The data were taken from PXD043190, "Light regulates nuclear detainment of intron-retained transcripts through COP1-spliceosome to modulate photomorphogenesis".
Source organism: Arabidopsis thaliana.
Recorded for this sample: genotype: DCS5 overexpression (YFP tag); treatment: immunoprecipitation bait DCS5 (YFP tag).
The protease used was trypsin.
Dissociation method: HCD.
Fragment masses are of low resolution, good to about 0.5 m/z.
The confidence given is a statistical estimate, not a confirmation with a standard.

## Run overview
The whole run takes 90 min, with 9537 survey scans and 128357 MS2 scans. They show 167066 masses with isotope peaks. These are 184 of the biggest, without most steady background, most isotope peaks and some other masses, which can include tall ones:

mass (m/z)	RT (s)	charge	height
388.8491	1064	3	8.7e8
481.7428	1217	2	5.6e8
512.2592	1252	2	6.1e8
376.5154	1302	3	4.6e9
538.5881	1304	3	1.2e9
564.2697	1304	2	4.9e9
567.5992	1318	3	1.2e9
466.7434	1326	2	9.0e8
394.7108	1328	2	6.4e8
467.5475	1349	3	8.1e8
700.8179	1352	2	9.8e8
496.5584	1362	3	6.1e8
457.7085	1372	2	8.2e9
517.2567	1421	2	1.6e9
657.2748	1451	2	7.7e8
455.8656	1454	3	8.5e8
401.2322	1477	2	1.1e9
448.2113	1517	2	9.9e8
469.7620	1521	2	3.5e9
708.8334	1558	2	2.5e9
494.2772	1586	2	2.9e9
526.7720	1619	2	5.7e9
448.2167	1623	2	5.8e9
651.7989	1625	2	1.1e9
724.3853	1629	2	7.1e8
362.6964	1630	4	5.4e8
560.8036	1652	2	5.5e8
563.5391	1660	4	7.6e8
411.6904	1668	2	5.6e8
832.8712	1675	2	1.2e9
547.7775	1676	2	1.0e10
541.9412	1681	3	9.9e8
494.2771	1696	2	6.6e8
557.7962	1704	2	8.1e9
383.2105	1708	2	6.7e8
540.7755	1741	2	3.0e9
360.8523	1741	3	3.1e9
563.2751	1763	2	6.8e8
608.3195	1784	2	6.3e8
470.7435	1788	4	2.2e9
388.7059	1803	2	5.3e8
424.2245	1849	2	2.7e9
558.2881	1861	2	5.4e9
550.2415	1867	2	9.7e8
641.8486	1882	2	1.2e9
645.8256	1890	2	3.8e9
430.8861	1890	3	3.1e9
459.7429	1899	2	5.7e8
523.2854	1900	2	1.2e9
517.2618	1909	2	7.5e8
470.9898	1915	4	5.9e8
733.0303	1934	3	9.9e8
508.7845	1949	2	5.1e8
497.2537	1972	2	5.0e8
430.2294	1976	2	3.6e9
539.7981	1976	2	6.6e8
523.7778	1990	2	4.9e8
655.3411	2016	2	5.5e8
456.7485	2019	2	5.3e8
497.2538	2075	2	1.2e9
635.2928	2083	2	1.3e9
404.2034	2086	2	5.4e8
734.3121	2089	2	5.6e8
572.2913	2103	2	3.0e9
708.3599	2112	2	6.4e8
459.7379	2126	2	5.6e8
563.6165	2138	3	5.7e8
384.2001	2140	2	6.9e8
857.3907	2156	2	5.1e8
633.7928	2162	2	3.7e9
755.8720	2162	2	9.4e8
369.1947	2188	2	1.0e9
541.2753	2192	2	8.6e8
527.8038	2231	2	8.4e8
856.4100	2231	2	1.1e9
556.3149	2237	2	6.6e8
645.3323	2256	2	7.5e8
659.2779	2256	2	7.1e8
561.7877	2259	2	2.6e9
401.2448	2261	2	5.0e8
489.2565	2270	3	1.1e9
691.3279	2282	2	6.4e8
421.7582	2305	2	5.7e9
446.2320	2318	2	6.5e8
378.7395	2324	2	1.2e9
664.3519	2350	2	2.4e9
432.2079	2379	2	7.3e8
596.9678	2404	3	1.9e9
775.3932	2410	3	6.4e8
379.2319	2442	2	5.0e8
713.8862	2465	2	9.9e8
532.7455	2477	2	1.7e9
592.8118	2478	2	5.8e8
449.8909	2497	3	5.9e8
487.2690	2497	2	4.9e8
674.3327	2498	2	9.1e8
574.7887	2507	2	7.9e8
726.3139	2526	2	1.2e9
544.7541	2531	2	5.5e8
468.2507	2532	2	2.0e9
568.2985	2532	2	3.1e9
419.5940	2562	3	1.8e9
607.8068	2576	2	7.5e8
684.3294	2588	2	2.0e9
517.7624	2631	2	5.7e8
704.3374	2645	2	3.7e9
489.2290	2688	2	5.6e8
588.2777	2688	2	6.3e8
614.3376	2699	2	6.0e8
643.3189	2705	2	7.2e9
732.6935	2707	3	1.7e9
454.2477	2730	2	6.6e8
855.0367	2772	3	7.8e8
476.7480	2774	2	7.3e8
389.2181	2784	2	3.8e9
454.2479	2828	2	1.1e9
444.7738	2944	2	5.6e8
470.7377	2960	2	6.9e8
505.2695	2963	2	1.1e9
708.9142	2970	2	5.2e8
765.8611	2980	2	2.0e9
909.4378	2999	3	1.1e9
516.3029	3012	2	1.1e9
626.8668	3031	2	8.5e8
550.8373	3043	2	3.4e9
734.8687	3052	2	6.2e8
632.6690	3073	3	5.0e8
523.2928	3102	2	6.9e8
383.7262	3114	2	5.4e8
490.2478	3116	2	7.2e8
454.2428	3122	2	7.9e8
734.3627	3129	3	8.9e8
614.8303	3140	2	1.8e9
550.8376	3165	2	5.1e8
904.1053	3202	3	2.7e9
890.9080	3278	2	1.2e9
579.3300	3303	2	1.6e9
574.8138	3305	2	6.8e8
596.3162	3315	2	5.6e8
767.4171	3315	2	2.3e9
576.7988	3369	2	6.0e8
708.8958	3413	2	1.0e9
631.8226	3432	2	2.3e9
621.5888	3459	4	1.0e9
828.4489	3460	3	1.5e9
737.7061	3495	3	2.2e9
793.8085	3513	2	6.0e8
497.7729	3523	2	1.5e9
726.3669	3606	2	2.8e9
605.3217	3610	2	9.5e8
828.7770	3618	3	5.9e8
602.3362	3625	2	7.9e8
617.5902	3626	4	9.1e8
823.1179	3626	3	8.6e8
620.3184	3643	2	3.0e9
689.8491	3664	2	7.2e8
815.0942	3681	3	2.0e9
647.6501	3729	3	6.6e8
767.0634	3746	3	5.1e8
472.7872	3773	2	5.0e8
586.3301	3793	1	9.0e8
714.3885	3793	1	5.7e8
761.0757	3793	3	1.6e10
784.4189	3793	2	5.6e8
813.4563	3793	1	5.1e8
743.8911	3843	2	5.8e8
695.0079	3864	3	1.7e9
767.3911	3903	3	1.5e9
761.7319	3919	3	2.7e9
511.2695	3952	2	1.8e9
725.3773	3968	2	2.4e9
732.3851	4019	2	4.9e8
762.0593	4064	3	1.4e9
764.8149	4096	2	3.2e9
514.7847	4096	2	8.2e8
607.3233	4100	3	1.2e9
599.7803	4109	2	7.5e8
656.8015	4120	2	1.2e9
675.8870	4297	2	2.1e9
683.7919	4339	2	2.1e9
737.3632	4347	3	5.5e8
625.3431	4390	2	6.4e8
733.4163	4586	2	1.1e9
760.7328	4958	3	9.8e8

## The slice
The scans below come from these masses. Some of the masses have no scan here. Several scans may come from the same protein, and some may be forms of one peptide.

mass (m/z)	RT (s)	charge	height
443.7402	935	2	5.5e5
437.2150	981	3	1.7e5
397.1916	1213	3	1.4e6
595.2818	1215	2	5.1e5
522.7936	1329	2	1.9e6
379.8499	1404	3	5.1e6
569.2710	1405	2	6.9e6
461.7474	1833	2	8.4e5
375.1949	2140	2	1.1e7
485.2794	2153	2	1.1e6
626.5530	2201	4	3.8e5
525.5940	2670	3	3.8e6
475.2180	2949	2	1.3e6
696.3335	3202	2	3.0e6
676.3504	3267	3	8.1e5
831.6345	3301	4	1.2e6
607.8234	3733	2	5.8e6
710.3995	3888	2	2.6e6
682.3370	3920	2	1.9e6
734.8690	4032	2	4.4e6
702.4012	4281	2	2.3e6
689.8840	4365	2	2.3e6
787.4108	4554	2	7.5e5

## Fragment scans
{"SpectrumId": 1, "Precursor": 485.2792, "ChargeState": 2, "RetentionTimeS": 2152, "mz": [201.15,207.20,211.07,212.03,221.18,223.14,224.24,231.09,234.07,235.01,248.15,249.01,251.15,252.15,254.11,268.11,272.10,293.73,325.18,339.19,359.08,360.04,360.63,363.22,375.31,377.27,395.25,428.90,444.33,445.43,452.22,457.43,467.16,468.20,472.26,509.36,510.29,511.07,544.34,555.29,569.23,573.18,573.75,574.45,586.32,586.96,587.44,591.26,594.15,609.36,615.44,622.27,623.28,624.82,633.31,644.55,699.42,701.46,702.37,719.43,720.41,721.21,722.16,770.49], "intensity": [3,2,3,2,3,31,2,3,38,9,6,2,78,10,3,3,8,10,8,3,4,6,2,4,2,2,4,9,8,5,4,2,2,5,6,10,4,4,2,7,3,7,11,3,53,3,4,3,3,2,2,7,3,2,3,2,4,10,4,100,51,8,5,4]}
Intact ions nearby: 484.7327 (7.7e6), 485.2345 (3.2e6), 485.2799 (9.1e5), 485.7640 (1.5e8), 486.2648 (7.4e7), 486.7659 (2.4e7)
Annotated peaks: 248.15 y2, 395.25 y3, 452.22 y4, 509.36 y5, 622.27 y6, 719.43 y7, 428.90 y8++, 251.15 b2, 701.46 y7-H2O, 223.14 a2, 510.29 y5 M+1, 623.28 y6 M+1, 720.41 y7 M+1
Putative IDs:
#1 LHPLGGFTK (confidence 99%)
Source protein: ATP sulfurylase 1, chloroplastic (APS1, Q9LIK9) (or a close relative)

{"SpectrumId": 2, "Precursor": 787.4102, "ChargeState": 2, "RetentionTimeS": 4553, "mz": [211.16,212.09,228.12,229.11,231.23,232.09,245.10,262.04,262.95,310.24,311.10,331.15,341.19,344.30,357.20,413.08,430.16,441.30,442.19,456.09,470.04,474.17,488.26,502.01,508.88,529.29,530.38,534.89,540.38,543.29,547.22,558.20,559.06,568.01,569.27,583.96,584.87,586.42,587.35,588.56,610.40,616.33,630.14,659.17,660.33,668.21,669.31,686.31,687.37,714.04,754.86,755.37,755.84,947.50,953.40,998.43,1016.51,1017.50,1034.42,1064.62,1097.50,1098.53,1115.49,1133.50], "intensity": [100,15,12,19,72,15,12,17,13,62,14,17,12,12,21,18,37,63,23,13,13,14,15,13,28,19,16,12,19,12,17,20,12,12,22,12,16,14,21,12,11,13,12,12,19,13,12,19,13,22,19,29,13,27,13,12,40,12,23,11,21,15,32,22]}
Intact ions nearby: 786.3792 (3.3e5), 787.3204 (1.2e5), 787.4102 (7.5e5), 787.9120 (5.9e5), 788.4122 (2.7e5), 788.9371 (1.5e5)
Annotated peaks: 231.23 y2, 344.30 y3, 441.30 y4, 540.38 y5, 229.11 b2, 488.26 b5, 587.35 b6, 686.31 b7, 947.50 b9, 1034.42 b10, 1133.50 b11, 211.16 b2-H2O, 569.27 b6-H2O, 1016.51 b10-H2O, 1115.49 b11-H2O, 442.19 y4 M+1, 1017.50 b10-H2O M+1
Putative IDs:
#1 LDDGSVVNM(ox)SVPIVL (confidence 99%)
Source protein: ATP sulfurylase 1, chloroplastic (APS1, Q9LIK9) (or a close relative)

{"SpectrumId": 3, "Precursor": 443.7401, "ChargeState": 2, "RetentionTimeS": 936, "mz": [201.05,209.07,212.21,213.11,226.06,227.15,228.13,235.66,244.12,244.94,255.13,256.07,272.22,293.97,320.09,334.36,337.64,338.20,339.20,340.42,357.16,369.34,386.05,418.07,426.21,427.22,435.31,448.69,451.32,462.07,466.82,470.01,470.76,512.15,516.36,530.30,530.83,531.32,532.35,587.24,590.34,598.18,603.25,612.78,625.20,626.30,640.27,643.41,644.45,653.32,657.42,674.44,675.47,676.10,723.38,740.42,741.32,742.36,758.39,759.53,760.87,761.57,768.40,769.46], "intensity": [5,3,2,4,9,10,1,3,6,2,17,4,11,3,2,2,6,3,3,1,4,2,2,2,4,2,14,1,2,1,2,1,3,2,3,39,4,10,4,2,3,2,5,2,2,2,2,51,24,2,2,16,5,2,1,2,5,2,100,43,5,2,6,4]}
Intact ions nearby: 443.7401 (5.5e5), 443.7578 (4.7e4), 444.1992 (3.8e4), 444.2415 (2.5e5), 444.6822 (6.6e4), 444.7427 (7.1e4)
Annotated peaks: 272.22 y2, 530.30 y5, 643.41 y6, 758.39 y7, 244.12 b2, 357.16 b3, 255.13 y2-NH3, 740.42 y7-H2O, 226.06 b2-H2O, 227.15 b2-NH3, 644.45 y6 M+1, 759.53 y7 M+1
Putative IDs:
#1 KDISGNPR (confidence 90%)
Source protein: Heat shock 70 kDa protein 3 (HSP70-3, O65719)

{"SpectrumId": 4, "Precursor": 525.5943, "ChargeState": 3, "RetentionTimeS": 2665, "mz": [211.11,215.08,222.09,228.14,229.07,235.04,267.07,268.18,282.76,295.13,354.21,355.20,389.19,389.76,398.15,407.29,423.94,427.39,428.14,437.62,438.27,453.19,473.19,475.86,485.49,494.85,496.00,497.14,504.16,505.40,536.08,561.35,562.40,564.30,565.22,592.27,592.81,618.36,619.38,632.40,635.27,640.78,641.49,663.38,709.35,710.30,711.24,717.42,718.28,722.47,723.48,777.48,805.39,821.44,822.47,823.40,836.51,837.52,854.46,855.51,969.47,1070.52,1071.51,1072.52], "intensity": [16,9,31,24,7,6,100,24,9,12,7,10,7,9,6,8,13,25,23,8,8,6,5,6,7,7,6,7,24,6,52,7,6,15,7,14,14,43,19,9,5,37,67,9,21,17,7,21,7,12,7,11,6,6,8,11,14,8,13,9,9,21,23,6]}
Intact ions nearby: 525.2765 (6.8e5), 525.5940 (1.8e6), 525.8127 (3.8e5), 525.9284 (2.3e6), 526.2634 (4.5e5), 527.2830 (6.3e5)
Annotated peaks: 407.29 y3, 504.16 y4, 561.35 y5, 618.36 y6, 717.42 y7, 854.46 y8, 969.47 y9, 485.49 y9++, 1070.52 y10, 592.27 y11++, 640.78 y12++, 722.47 y13++, 295.13 b2, 1071.51 b10, 389.19 y3-H2O, 267.07 a2, 536.08 y10++ or b10++, 619.38 y6 M+1, 718.28 y7 M+1, 855.51 y8 M+1, 1072.52 b10 M+1
Putative IDs:
#1 MYPITDHVGGPPYK (confidence 99%)
Source protein: Thiocyanate methyltransferase 1 (HOL1, Q0WP12)

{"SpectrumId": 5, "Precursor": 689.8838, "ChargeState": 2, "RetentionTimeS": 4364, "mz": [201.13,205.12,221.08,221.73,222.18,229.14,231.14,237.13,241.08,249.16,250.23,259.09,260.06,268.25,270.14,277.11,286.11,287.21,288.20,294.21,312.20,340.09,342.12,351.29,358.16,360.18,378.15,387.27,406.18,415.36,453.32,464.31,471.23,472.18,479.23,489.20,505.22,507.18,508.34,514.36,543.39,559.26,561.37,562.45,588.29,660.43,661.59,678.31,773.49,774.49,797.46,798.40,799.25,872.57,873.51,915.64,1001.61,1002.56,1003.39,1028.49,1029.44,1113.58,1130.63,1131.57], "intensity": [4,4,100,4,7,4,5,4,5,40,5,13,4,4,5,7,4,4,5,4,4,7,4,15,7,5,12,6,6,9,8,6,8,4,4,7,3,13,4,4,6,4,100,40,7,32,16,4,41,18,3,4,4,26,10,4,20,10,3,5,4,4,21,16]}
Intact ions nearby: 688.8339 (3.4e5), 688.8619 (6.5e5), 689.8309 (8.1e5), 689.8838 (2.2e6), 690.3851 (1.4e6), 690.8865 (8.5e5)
Annotated peaks: 294.21 y2, 351.29 y3, 464.31 y4, 561.37 y5, 660.43 y6, 773.49 y7, 387.27 y7++, 872.57 y8, 1001.61 y9, 1130.63 y10, 249.16 b2, 378.15 b3, 507.18 b4, 1028.49 b9, 277.11 y2-NH3, 543.39 y5-H2O, 1113.58 y10-NH3, 231.14 b2-H2O, 360.18 b3-H2O, 489.20 b4-H2O, 588.29 b5-H2O, 221.08 a2, 479.23 a4, 508.34 b4 M+1, 562.45 y5 M+1, 661.59 y6 M+1, 774.49 y7 M+1, 873.51 y8 M+1, 1002.56 y9 M+1, 1131.57 y10 M+1
Putative IDs:
#1 TFEEVLVPIGFK (confidence 99%)
Source protein: Thiocyanate methyltransferase 1 (HOL1, Q0WP12)

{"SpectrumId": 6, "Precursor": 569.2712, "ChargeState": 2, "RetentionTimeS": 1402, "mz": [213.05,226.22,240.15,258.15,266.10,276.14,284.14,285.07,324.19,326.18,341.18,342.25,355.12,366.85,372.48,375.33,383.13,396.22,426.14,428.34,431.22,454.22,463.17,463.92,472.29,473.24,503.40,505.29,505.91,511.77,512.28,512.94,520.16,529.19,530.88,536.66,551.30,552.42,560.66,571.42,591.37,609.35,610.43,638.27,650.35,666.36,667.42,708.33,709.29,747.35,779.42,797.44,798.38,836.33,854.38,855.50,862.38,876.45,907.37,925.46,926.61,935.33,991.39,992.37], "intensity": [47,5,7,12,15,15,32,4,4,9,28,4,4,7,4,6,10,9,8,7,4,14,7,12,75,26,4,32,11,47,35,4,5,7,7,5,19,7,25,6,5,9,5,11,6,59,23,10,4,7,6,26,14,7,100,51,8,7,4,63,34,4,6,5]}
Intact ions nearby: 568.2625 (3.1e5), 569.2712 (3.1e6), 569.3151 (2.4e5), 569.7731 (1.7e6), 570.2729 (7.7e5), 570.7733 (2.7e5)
Annotated peaks: 276.14 y2, 375.33 y3, 472.29 y4, 609.35 y5, 666.36 y6, 797.44 y7, 854.38 y8, 925.46 y9, 511.77 y10++, 213.05 b2, 284.14 b3, 341.18 b4, 529.19 b6, 862.38 b9, 991.39 b10, 258.15 y2-H2O, 591.37 y5-H2O, 779.42 y7-H2O, 836.33 y8-H2O, 907.37 y9-H2O, 266.10 b3-H2O, 638.27 a7, 473.24 y4 M+1, 667.42 y6 M+1, 798.38 y7 M+1, 855.50 y8 M+1, 926.61 y9 M+1
Putative IDs:
#1 DPAGMGHPVEK (confidence 99%)
Source protein: ATP sulfurylase 1, chloroplastic (APS1, Q9LIK9) (or a close relative)

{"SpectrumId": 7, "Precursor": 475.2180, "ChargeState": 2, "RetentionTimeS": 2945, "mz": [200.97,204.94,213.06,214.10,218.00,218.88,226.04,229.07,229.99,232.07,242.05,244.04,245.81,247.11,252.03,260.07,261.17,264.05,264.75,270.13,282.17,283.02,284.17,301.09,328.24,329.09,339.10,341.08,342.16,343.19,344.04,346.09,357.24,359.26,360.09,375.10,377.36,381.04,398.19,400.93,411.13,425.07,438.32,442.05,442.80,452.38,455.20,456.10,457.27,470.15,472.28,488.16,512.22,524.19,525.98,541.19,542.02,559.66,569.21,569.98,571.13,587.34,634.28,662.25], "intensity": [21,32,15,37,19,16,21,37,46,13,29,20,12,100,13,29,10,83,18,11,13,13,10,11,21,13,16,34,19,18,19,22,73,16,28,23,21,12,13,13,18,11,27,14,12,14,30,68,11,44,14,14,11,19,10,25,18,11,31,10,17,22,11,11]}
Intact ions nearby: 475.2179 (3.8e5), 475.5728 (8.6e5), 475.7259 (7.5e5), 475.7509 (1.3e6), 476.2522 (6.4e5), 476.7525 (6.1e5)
Relative to scan 2, this peptide measures about 624.38 Da lighter. The peaks in common include scan 2's b2, b5 and b6.
Annotated peaks: 264.05 y2, 229.07 b2, 344.04 b3, 488.16 b5, 587.34 b6, 470.15 b5-H2O, 569.21 b6-H2O
Putative IDs:
#1 LDDGSVVNM (confidence 98%)
Source protein: ATP sulfurylase 1, chloroplastic (APS1, Q9LIK9) (or a close relative)

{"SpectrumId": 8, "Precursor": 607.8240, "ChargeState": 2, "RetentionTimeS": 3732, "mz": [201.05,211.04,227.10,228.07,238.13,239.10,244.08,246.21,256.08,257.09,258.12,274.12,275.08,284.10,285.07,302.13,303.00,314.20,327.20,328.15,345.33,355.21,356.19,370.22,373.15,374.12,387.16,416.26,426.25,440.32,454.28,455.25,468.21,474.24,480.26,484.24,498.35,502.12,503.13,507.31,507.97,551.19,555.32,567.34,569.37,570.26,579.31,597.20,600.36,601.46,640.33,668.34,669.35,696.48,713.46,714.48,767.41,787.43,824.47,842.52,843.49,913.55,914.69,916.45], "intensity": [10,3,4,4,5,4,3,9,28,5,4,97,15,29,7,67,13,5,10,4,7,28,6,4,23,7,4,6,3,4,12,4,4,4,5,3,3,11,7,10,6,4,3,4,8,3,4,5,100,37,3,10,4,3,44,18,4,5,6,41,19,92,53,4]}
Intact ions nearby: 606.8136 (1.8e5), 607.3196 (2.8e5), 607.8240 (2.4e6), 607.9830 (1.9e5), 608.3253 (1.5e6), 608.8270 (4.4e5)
Annotated peaks: 246.21 y2, 345.33 y3, 416.26 y4, 600.36 y6, 713.46 y7, 842.52 y8, 913.55 y9, 302.13 b2, 373.15 b3, 502.12 b4, 327.20 y3-H2O, 696.48 y7-NH3, 824.47 y8-H2O, 284.10 b2-H2O, 355.21 b3-H2O, 484.24 b4-H2O, 597.20 b5-H2O, 274.12 a2, 474.24 a4, 356.19 b3-H2O M+1, 374.12 b3 M+1, 601.46 y6 M+1, 714.48 y7 M+1, 843.49 y8 M+1, 914.69 y9 M+1
Putative IDs:
#1 DWAELPSAVVK (confidence 99%)
Source protein: Succinate dehydrogenase subunit 5, mitochondrial (SDH5, Q9SX77)

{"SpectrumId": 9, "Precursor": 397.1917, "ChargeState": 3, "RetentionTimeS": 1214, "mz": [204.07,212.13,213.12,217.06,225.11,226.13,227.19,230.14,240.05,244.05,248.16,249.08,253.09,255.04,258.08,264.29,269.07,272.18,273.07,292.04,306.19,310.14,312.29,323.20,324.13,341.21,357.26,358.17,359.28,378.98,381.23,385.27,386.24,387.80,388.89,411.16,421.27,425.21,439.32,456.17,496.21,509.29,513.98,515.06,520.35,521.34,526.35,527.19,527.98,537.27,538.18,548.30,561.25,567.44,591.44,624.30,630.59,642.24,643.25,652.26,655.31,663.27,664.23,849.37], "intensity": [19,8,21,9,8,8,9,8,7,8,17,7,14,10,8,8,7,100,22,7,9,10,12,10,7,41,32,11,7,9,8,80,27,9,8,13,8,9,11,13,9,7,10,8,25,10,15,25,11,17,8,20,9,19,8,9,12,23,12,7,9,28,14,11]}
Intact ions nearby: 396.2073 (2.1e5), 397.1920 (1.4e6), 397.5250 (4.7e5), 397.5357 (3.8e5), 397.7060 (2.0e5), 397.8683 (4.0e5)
Annotated peaks: 204.07 y2, 341.21 y3, 456.17 y4, 527.19 y5, 264.29 y5++, 642.24 y6, 272.18 b2, 385.27 b3, 548.30 b4, 663.27 b5, 849.37 b7, 425.21 b7++, 244.05 a2, 357.26 a3, 323.20 y3-H2O or b5-H2O++, 386.24 b3 M+1, 643.25 y6 M+1, 664.23 b5 M+1
Putative IDs:
#1 RDLYDADHGK (confidence 99%)
Source protein: ATP sulfurylase 1, chloroplastic (APS1, Q9LIK9) (or a close relative)

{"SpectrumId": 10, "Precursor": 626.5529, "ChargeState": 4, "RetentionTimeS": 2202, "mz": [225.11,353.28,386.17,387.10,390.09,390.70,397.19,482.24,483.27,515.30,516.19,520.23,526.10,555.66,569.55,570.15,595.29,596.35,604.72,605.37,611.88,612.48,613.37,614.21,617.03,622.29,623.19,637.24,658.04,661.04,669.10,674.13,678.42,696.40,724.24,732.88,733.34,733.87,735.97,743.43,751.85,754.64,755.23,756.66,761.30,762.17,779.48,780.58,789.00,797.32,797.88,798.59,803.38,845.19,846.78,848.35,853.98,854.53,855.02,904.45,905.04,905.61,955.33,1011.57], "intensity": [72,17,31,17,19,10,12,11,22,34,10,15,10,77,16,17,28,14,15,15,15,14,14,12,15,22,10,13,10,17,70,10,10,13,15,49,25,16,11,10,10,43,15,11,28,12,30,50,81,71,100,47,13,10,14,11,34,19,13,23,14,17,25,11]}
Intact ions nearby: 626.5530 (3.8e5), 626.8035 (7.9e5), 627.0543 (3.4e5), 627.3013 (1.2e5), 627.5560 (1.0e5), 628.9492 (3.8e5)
Annotated peaks: 386.17 y3, 515.30 y4, 611.88 y10++, 669.10 y11++, 732.88 y12++, 853.98 y14++, 904.45 y15++, 1011.57 y17++, 225.11 b2, 482.24 b4, 595.29 b5, 696.40 b6, 520.23 b9++, 797.32 b7 or y13++, 622.29 parent-H2O++++, 516.19 y4 M+1, 596.35 b5 M+1
Putative IDs:
#1 SHQELTTIEQNIHGREDEPNR (confidence 99%)
Source protein: Polypyrimidine tract-binding protein homolog 3 (At1g43190, Q6ICX4)

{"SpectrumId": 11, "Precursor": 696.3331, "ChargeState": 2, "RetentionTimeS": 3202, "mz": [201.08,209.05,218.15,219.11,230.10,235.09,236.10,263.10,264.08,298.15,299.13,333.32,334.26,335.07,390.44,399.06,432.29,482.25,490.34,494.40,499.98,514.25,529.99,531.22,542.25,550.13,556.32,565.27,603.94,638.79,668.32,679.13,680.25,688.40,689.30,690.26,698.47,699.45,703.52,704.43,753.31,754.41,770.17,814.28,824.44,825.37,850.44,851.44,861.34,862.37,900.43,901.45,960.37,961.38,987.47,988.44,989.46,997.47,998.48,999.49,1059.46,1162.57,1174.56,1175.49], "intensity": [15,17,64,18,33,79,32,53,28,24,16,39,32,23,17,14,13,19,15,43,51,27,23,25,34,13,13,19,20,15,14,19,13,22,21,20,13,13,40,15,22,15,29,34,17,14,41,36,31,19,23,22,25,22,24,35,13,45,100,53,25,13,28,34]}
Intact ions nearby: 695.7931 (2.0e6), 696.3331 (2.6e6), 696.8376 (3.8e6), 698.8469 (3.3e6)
Annotated peaks: 218.15 y2, 333.32 y3, 432.29 y4, 531.22 y5, 703.52 y7, 850.44 y8, 987.47 y9, 494.40 y9++, 529.99 y10++, 638.79 y12++, 542.25 b5, 861.34 b8, 960.37 b9, 1059.46 b10, 1174.56 b11, 514.25 a5, 704.43 y7 M+1, 862.37 b8 M+1
Putative IDs:
#1 DAFAHFGDVVDAK (confidence 98%)
Source protein: Glycine-rich RNA-binding protein 2, mitochondrial (RBG2, Q9SVM8)

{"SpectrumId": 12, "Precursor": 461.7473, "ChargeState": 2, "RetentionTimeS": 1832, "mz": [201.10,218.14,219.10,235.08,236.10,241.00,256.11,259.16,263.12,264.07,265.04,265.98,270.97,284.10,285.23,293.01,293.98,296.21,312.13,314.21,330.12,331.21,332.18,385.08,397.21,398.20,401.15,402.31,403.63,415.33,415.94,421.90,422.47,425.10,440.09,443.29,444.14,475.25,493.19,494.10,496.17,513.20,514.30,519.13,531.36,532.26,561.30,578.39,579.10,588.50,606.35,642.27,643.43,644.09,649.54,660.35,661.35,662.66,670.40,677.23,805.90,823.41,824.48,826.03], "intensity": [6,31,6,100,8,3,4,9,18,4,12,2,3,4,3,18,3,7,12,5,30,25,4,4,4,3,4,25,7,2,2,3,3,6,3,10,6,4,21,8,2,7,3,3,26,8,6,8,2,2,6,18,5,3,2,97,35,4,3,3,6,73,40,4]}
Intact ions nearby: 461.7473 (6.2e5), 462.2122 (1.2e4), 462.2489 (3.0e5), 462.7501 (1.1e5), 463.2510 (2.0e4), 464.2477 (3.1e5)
Annotated peaks: 218.14 y2, 331.21 y3, 402.31 y4, 531.36 y5, 660.35 y6, 823.41 y7, 263.12 b2, 201.10 y2-NH3, 314.21 y3-NH3, 642.27 y6-H2O, 235.08 a2, 493.19 a4, 532.26 y5 M+1, 643.43 y6-H2O M+1, 661.35 y6 M+1, 824.48 y7 M+1
Putative IDs:
#1 VYEEALAK (confidence 99%)
Source protein: K(+) efflux antiporter 1, chloroplastic (KEA1, Q9ZTZ7)

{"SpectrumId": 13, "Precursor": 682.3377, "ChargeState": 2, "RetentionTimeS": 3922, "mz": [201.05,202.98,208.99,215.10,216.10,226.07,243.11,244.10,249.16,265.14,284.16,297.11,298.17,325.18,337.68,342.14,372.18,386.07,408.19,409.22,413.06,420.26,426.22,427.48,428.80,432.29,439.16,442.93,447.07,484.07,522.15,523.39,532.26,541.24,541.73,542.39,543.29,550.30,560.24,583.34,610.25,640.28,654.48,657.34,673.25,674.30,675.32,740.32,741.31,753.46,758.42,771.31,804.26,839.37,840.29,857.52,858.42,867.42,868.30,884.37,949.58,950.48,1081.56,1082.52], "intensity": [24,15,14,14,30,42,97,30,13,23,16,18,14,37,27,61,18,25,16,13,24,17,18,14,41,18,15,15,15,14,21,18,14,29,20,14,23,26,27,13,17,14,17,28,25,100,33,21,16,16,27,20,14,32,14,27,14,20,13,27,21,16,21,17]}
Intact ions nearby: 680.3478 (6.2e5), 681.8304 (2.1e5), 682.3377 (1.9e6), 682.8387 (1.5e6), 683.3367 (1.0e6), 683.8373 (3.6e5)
Annotated peaks: 265.14 y2, 804.26 y7, 243.11 b2, 342.14 b3, 413.06 b4, 560.24 b5, 674.30 b6, 771.31 b7, 884.37 b8, 226.07 b2-NH3, 325.18 b3-NH3, 543.29 b5-NH3, 867.42 b8-NH3, 1081.56 b10-H2O, 215.10 a2, 532.26 a5, 675.32 b6 M+1, 868.30 b8-NH3 M+1
Putative IDs:
#1 NQVAM(ox)NPINTVF (confidence 99%)
Source protein: Heat shock 70 kDa protein 3 (HSP70-3, O65719)

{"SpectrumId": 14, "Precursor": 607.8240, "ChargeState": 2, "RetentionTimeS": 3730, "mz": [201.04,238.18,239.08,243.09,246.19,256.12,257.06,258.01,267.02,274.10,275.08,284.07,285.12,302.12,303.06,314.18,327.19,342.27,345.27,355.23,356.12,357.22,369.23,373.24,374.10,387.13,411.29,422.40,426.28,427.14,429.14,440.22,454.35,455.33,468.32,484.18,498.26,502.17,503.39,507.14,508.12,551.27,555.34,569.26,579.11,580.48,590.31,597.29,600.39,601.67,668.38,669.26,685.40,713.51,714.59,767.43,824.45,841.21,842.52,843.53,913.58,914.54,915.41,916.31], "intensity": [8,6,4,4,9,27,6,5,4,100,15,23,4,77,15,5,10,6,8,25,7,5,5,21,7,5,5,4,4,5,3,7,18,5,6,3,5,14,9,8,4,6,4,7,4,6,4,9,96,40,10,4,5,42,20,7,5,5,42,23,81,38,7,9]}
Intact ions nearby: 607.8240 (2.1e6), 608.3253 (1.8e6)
Same precursor as scan 8 and at about the same time. Recurring here: scan 8's b3, b4, y2, y3, y6, y7, y8 and y9.
Annotated peaks: 246.19 y2, 345.27 y3, 600.39 y6, 713.51 y7, 842.52 y8, 913.58 y9, 302.12 b2, 373.24 b3, 502.17 b4, 327.19 y3-H2O, 824.45 y8-H2O, 284.07 b2-H2O, 355.23 b3-H2O, 484.18 b4-H2O, 597.29 b5-H2O, 274.10 a2, 356.12 b3-H2O M+1, 374.10 b3 M+1, 714.59 y7 M+1, 843.53 y8 M+1, 914.54 y9 M+1
Putative IDs:
#1 DWAELPSAVVK (confidence 99%)
Source protein: Succinate dehydrogenase subunit 5, mitochondrial (SDH5, Q9SX77)

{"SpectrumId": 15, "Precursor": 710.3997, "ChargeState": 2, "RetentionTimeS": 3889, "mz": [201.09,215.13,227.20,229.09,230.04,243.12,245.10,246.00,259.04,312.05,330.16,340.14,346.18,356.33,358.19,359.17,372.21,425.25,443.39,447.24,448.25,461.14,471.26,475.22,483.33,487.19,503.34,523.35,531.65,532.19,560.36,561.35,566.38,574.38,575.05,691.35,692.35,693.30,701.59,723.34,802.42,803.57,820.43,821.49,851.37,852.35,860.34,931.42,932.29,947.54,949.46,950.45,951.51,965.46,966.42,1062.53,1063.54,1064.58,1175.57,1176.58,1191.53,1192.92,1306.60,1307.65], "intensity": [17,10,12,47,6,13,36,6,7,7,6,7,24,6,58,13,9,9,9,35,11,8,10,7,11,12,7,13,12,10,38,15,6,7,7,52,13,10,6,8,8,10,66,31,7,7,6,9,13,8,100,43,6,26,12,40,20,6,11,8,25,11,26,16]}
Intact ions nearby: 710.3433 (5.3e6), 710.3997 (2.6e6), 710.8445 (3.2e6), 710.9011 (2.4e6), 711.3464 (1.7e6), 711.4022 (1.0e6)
Annotated peaks: 245.10 y2, 358.19 y3, 860.34 y7, 1306.60 y11, 227.20 b2, 356.33 b3, 503.34 b4, 560.36 b5, 723.34 b6, 851.37 b7, 965.46 b8, 483.33 b8++, 1062.53 b9, 1175.57 b10, 340.14 y3-H2O, 475.22 a4, 532.19 a5, 701.59 parent-H2O++, 359.17 y3 M+1, 561.35 b5 M+1, 966.42 b8 M+1, 1063.54 b9 M+1, 1307.65 y11 M+1
Putative IDs:
#1 LLEM(ox)GYKNPILL (confidence 99%)
Source protein: ATP sulfurylase 1, chloroplastic (APS1, Q9LIK9) (or a close relative)

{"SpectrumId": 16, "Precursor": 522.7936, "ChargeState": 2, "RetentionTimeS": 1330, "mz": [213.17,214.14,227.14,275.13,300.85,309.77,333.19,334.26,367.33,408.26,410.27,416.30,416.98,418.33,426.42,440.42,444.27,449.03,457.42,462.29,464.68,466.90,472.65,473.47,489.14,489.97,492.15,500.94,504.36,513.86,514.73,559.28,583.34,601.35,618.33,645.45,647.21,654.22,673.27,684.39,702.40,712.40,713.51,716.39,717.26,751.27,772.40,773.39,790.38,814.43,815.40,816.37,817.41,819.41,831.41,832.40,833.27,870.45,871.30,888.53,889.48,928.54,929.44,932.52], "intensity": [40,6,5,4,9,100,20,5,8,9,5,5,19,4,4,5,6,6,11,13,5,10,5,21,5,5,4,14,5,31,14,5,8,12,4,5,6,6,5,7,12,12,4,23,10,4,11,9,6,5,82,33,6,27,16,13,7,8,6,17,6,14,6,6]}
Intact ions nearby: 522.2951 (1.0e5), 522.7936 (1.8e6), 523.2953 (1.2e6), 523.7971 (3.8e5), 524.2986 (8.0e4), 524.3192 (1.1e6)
Annotated peaks: 333.19 y3, 462.29 y4, 618.33 y5, 309.77 y5++, 367.33 y6++, 832.40 y7, 416.98 y7++, 473.47 y8++, 213.17 b2, 583.34 b5, 712.40 b6, 870.45 b8, 444.27 y4-H2O, 601.35 y5-NH3, 300.85 y5-H2O++, 716.39 y6-NH3, 814.43 y7-H2O, 815.40 y7-NH3, 928.54 y8-NH3, 684.39 a6, 513.86 parent-H2O++, 713.51 b6 M+1, 717.26 y6-NH3 M+1, 816.37 y7-NH3 M+1, 833.27 y7 M+1, 929.44 y8-NH3 M+1
Putative IDs:
#1 VIVDRETGR (confidence 99%)
Source protein: Glycine-rich RNA-binding protein 2, mitochondrial (RBG2, Q9SVM8)

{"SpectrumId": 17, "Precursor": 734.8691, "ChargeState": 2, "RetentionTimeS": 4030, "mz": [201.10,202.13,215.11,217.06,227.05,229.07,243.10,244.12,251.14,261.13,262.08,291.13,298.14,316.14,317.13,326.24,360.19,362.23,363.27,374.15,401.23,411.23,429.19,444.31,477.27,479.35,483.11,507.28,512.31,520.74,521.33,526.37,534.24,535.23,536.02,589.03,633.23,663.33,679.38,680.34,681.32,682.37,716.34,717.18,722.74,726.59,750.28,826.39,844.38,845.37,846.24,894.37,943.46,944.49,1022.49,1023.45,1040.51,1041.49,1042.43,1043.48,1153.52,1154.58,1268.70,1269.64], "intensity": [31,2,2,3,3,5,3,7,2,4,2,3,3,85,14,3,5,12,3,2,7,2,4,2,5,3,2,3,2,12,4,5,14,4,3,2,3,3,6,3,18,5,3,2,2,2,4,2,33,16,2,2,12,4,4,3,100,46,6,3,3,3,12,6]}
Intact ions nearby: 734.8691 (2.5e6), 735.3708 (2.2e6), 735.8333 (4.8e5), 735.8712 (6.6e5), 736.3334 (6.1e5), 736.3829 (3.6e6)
Annotated peaks: 291.13 y3, 362.23 y4, 477.27 y5, 534.24 y6, 681.32 y7, 844.38 y8, 943.46 y9, 1040.51 y10, 520.74 y10++, 1153.52 y11, 1268.70 y12, 201.10 b2, 316.14 b3, 429.19 b4, 526.37 b5, 217.06 y2-NH3, 663.33 y7-H2O, 826.39 y8-H2O, 1022.49 y10-H2O, 298.14 b3-H2O, 411.23 b4-H2O, 401.23 a4, 363.27 y4 M+1, 535.23 y6 M+1, 682.37 y7 M+1, 845.37 y8 M+1, 944.49 y9 M+1, 1041.49 y10 M+1, 1154.58 y11 M+1, 1269.64 y12 M+1
Putative IDs:
#1 SLDLPVYFGDAGSK (confidence 99%)
Source protein: K(+) efflux antiporter 1, chloroplastic (KEA1, Q9ZTZ7)

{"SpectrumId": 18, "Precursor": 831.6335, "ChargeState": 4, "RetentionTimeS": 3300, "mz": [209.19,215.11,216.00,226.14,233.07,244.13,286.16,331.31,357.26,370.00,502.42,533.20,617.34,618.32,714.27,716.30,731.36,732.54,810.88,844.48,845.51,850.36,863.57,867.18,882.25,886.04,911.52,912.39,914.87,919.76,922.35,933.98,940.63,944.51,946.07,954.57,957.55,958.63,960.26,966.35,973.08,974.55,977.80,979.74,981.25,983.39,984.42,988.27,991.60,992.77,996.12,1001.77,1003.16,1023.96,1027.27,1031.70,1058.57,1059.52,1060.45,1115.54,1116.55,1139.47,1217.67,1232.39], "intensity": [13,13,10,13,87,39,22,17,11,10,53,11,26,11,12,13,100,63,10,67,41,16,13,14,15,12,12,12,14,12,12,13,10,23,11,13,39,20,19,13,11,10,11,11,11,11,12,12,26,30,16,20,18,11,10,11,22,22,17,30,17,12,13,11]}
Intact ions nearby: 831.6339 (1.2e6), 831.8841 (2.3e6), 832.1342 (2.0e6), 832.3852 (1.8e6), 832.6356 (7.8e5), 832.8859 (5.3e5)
Annotated peaks: no ion series assigned
Putative IDs: no reliable match

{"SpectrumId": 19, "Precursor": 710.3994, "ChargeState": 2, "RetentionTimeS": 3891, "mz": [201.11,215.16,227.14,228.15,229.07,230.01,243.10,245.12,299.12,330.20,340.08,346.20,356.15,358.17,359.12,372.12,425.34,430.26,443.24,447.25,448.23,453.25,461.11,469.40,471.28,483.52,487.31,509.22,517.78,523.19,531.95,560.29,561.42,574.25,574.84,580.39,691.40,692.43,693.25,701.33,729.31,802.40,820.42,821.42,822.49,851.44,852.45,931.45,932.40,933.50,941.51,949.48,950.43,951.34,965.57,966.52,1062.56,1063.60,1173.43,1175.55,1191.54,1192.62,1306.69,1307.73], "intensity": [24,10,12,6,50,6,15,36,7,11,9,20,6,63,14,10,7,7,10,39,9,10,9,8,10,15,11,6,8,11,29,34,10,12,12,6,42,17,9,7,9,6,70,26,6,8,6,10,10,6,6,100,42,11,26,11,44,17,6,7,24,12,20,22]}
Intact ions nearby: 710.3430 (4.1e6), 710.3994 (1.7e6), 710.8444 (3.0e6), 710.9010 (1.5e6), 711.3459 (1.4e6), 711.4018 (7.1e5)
The same precursor as scan 15 and at about the same time. Recurring here: scan 15's b3, b5, b7, b8, b9, y2, y3 and y11.
Annotated peaks: 245.12 y2, 358.17 y3, 1306.69 y11, 227.14 b2, 356.15 b3, 560.29 b5, 851.44 b7, 965.57 b8, 1062.56 b9, 531.95 b9++, 701.33 parent-H2O++, 359.12 y3 M+1, 561.42 b5 M+1, 966.52 b8 M+1, 1063.60 b9 M+1
Putative IDs:
#1 LLEM(ox)GYKNPILL (confidence 85%)
#2 LLEMGYKNP(ox)ILL (confidence 10%)
These differ only in where the modification sits.
Source protein: ATP sulfurylase 1, chloroplastic (APS1, Q9LIK9) (or a close relative)

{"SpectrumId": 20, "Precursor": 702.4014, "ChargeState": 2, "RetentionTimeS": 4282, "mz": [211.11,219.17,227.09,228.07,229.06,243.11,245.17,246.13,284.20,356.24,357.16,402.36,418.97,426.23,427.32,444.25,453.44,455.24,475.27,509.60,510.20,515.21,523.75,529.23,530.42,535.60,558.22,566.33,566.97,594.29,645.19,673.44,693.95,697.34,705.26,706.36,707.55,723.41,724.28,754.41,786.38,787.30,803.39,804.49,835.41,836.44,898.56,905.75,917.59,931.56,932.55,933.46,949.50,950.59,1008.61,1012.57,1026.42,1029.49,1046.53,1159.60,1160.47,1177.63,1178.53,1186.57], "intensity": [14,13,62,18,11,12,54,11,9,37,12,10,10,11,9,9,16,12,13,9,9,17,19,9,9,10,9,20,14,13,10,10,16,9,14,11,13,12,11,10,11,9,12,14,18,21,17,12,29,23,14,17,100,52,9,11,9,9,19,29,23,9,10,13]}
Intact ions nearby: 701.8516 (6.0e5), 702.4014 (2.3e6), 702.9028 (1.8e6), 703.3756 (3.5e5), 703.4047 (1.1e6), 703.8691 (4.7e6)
Against scan 19, the neutral mass is about 16.00 Da lighter. The peaks in common include scan 19's b2, b3 and y2. Moved by the same mass: that scan's b7 to 835.41, b8 to 949.50, b9 to 1046.53.
Annotated peaks: 245.17 y2, 455.24 y4, 697.34 y6, 917.59 y8, 1177.63 y10, 227.09 b2, 356.24 b3, 835.41 b7, 949.50 b8, 1046.53 b9, 1159.60 b10, 931.56 b8-H2O, 1029.49 b9-NH3, 357.16 b3 M+1, 932.55 b8-H2O M+1, 950.59 b8 M+1, 1160.47 b10 M+1
Putative IDs:
#1 LLEMGYKNPILL (confidence 99%)
Source protein: ATP sulfurylase 1, chloroplastic (APS1, Q9LIK9) (or a close relative)

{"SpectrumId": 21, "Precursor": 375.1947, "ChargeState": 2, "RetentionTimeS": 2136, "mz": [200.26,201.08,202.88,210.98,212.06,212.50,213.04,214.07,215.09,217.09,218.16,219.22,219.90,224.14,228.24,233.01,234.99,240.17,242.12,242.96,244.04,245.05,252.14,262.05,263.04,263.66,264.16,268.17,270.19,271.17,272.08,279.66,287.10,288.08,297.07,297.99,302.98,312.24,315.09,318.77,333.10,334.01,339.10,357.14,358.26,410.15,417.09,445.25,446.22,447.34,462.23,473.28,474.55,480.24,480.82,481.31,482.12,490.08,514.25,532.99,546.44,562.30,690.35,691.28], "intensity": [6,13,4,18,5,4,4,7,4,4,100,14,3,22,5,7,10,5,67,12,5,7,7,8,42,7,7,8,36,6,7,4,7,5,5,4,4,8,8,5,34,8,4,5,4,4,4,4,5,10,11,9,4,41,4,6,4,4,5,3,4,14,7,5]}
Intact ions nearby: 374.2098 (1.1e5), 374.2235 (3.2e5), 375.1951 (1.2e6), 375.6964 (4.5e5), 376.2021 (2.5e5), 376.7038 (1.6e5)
Annotated peaks: 218.16 y2, 333.10 y3, 480.24 y4, 270.19 b3, 201.08 y2-NH3, 462.23 y4-H2O, 252.14 b3-H2O, 514.25 b5-H2O, 242.12 a3
Putative IDs:
#1 (ac)-LGGFDAK (confidence 95%)
Source protein: FKB95-like N-terminal Kelch domain-containing protein (C24_LOCUS10897, A0A5S9X798)

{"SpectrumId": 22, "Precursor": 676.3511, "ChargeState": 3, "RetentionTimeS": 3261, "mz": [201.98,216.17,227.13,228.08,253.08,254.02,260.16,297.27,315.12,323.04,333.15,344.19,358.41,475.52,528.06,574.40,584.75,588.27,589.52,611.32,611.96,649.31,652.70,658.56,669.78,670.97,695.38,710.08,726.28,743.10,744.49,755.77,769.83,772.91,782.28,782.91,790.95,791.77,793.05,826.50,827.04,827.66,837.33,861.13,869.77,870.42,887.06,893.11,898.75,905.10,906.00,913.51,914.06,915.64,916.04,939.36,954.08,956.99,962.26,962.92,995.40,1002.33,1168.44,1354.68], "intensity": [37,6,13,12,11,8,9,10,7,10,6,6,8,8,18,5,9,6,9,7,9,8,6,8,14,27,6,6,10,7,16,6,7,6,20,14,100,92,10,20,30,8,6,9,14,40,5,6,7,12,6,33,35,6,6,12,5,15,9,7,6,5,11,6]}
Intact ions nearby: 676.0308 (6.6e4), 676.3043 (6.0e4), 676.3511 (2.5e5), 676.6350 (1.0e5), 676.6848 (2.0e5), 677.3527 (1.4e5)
Annotated peaks: 260.16 y2, 588.27 y5, 744.49 y7, 1354.68 y12, 790.95 y14++, 826.50 y15++, 870.42 y16++, 913.51 y17++, 956.99 y18++, 201.98 b2, 1168.44 b11, 584.75 b11++, 670.97 b13++, 726.28 y7-H2O, 861.13 y16-H2O++
Putative IDs:
#1 NSSSAPEPERLDGVINTLK (confidence 99%)
Source protein: Ubiquitin carboxyl-terminal hydrolase 26 (AT9943_LOCUS13164, A0A7G2ESJ4)

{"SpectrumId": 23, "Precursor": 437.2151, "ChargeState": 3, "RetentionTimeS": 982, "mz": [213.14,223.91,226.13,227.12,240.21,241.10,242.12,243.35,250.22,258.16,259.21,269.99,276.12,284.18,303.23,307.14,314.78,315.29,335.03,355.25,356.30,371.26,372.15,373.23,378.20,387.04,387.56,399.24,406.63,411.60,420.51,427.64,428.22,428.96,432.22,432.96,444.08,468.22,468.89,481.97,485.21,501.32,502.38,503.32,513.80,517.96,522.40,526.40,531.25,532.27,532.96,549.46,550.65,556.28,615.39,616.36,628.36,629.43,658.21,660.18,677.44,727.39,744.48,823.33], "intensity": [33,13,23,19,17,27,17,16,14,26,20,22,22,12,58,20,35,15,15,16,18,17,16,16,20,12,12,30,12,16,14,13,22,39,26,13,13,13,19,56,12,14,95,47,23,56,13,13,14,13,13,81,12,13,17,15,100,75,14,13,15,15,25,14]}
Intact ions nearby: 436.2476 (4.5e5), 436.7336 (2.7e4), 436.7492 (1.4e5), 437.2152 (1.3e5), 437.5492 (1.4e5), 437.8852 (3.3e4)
Annotated peaks: 303.23 y2, 432.22 y3, 531.25 y4, 628.36 y5, 314.78 y5++, 485.21 y8++, 513.80 y9++, 549.46 y10++, 399.24 y11+++, 213.14 b2, 284.18 b3
Putative IDs:
#1 DPAGM(ox)GHPVEKR (confidence 99%)
Source protein: ATP sulfurylase 1, chloroplastic (APS1, Q9LIK9) (or a close relative)

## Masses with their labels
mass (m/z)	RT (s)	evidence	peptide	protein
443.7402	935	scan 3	KDISGNPR	HSP70-3
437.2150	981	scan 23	DPAGM(ox)GHPVEKR	APS1 (or a close relative)
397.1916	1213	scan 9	RDLYDADHGK	APS1 (or a close relative)
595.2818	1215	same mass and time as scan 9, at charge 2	RDLYDADHGK	APS1 (or a close relative)
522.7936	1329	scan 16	VIVDRETGR	RBG2
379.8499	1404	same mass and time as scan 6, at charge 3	DPAGMGHPVEK	APS1 (or a close relative)
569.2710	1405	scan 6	DPAGMGHPVEK	APS1 (or a close relative)
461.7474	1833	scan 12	VYEEALAK	KEA1
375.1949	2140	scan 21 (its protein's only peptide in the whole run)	(ac)-LGGFDAK	FKB95-like N-terminal Kelch domain-containing protein (A0A5S9X798) (rests on one peptide)
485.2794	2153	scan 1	LHPLGGFTK	APS1 (or a close relative)
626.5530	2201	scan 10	SHQELTTIEQNIHGREDEPNR	At1g43190
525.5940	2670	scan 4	MYPITDHVGGPPYK	HOL1
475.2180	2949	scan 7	LDDGSVVNM	APS1 (or a close relative)
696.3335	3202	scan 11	DAFAHFGDVVDAK	RBG2
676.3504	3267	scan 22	NSSSAPEPERLDGVINTLK	Ubiquitin carboxyl-terminal hydrolase 26 (A0A7G2ESJ4)
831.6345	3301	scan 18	no label	-
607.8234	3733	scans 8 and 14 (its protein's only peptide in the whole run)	DWAELPSAVVK	SDH5 (rests on one peptide)
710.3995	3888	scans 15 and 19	LLEM(ox)GYKNPILL	APS1 (or a close relative)
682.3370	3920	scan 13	NQVAM(ox)NPINTVF	HSP70-3
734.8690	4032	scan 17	SLDLPVYFGDAGSK	KEA1
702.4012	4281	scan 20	LLEMGYKNPILL	APS1 (or a close relative)
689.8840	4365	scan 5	TFEEVLVPIGFK	HOL1
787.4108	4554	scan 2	LDDGSVVNM(ox)SVPIVL	APS1 (or a close relative)

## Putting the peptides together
- Scans 1, 2, 6, 7, 9, 15, 19, 20 and 23: 7 peptides of ATP sulfurylase 1, chloroplastic (APS1, Q9LIK9). These scans cover residues 122-136, 267-287 and 351-371 of its 463 residues. Each could also come from a close relative.
- Scans 3 and 13: 2 peptides of Heat shock 70 kDa protein 3 (HSP70-3, O65719). These scans cover residues 60-71 and 257-264 of its 649 residues.
- Scans 4 and 5: 2 peptides of Thiocyanate methyltransferase 1 (HOL1, Q0WP12). These scans cover residues 171-184 and 189-200 of its 227 residues.
- Scans 11 and 16: 2 peptides of Glycine-rich RNA-binding protein 2, mitochondrial (RBG2, Q9SVM8). These scans cover residues 53-74 of its 158 residues.
- Scans 12 and 17: 2 peptides of K(+) efflux antiporter 1, chloroplastic (KEA1, Q9ZTZ7). These scans cover residues 201-208 and 1036-1049 of its 1193 residues.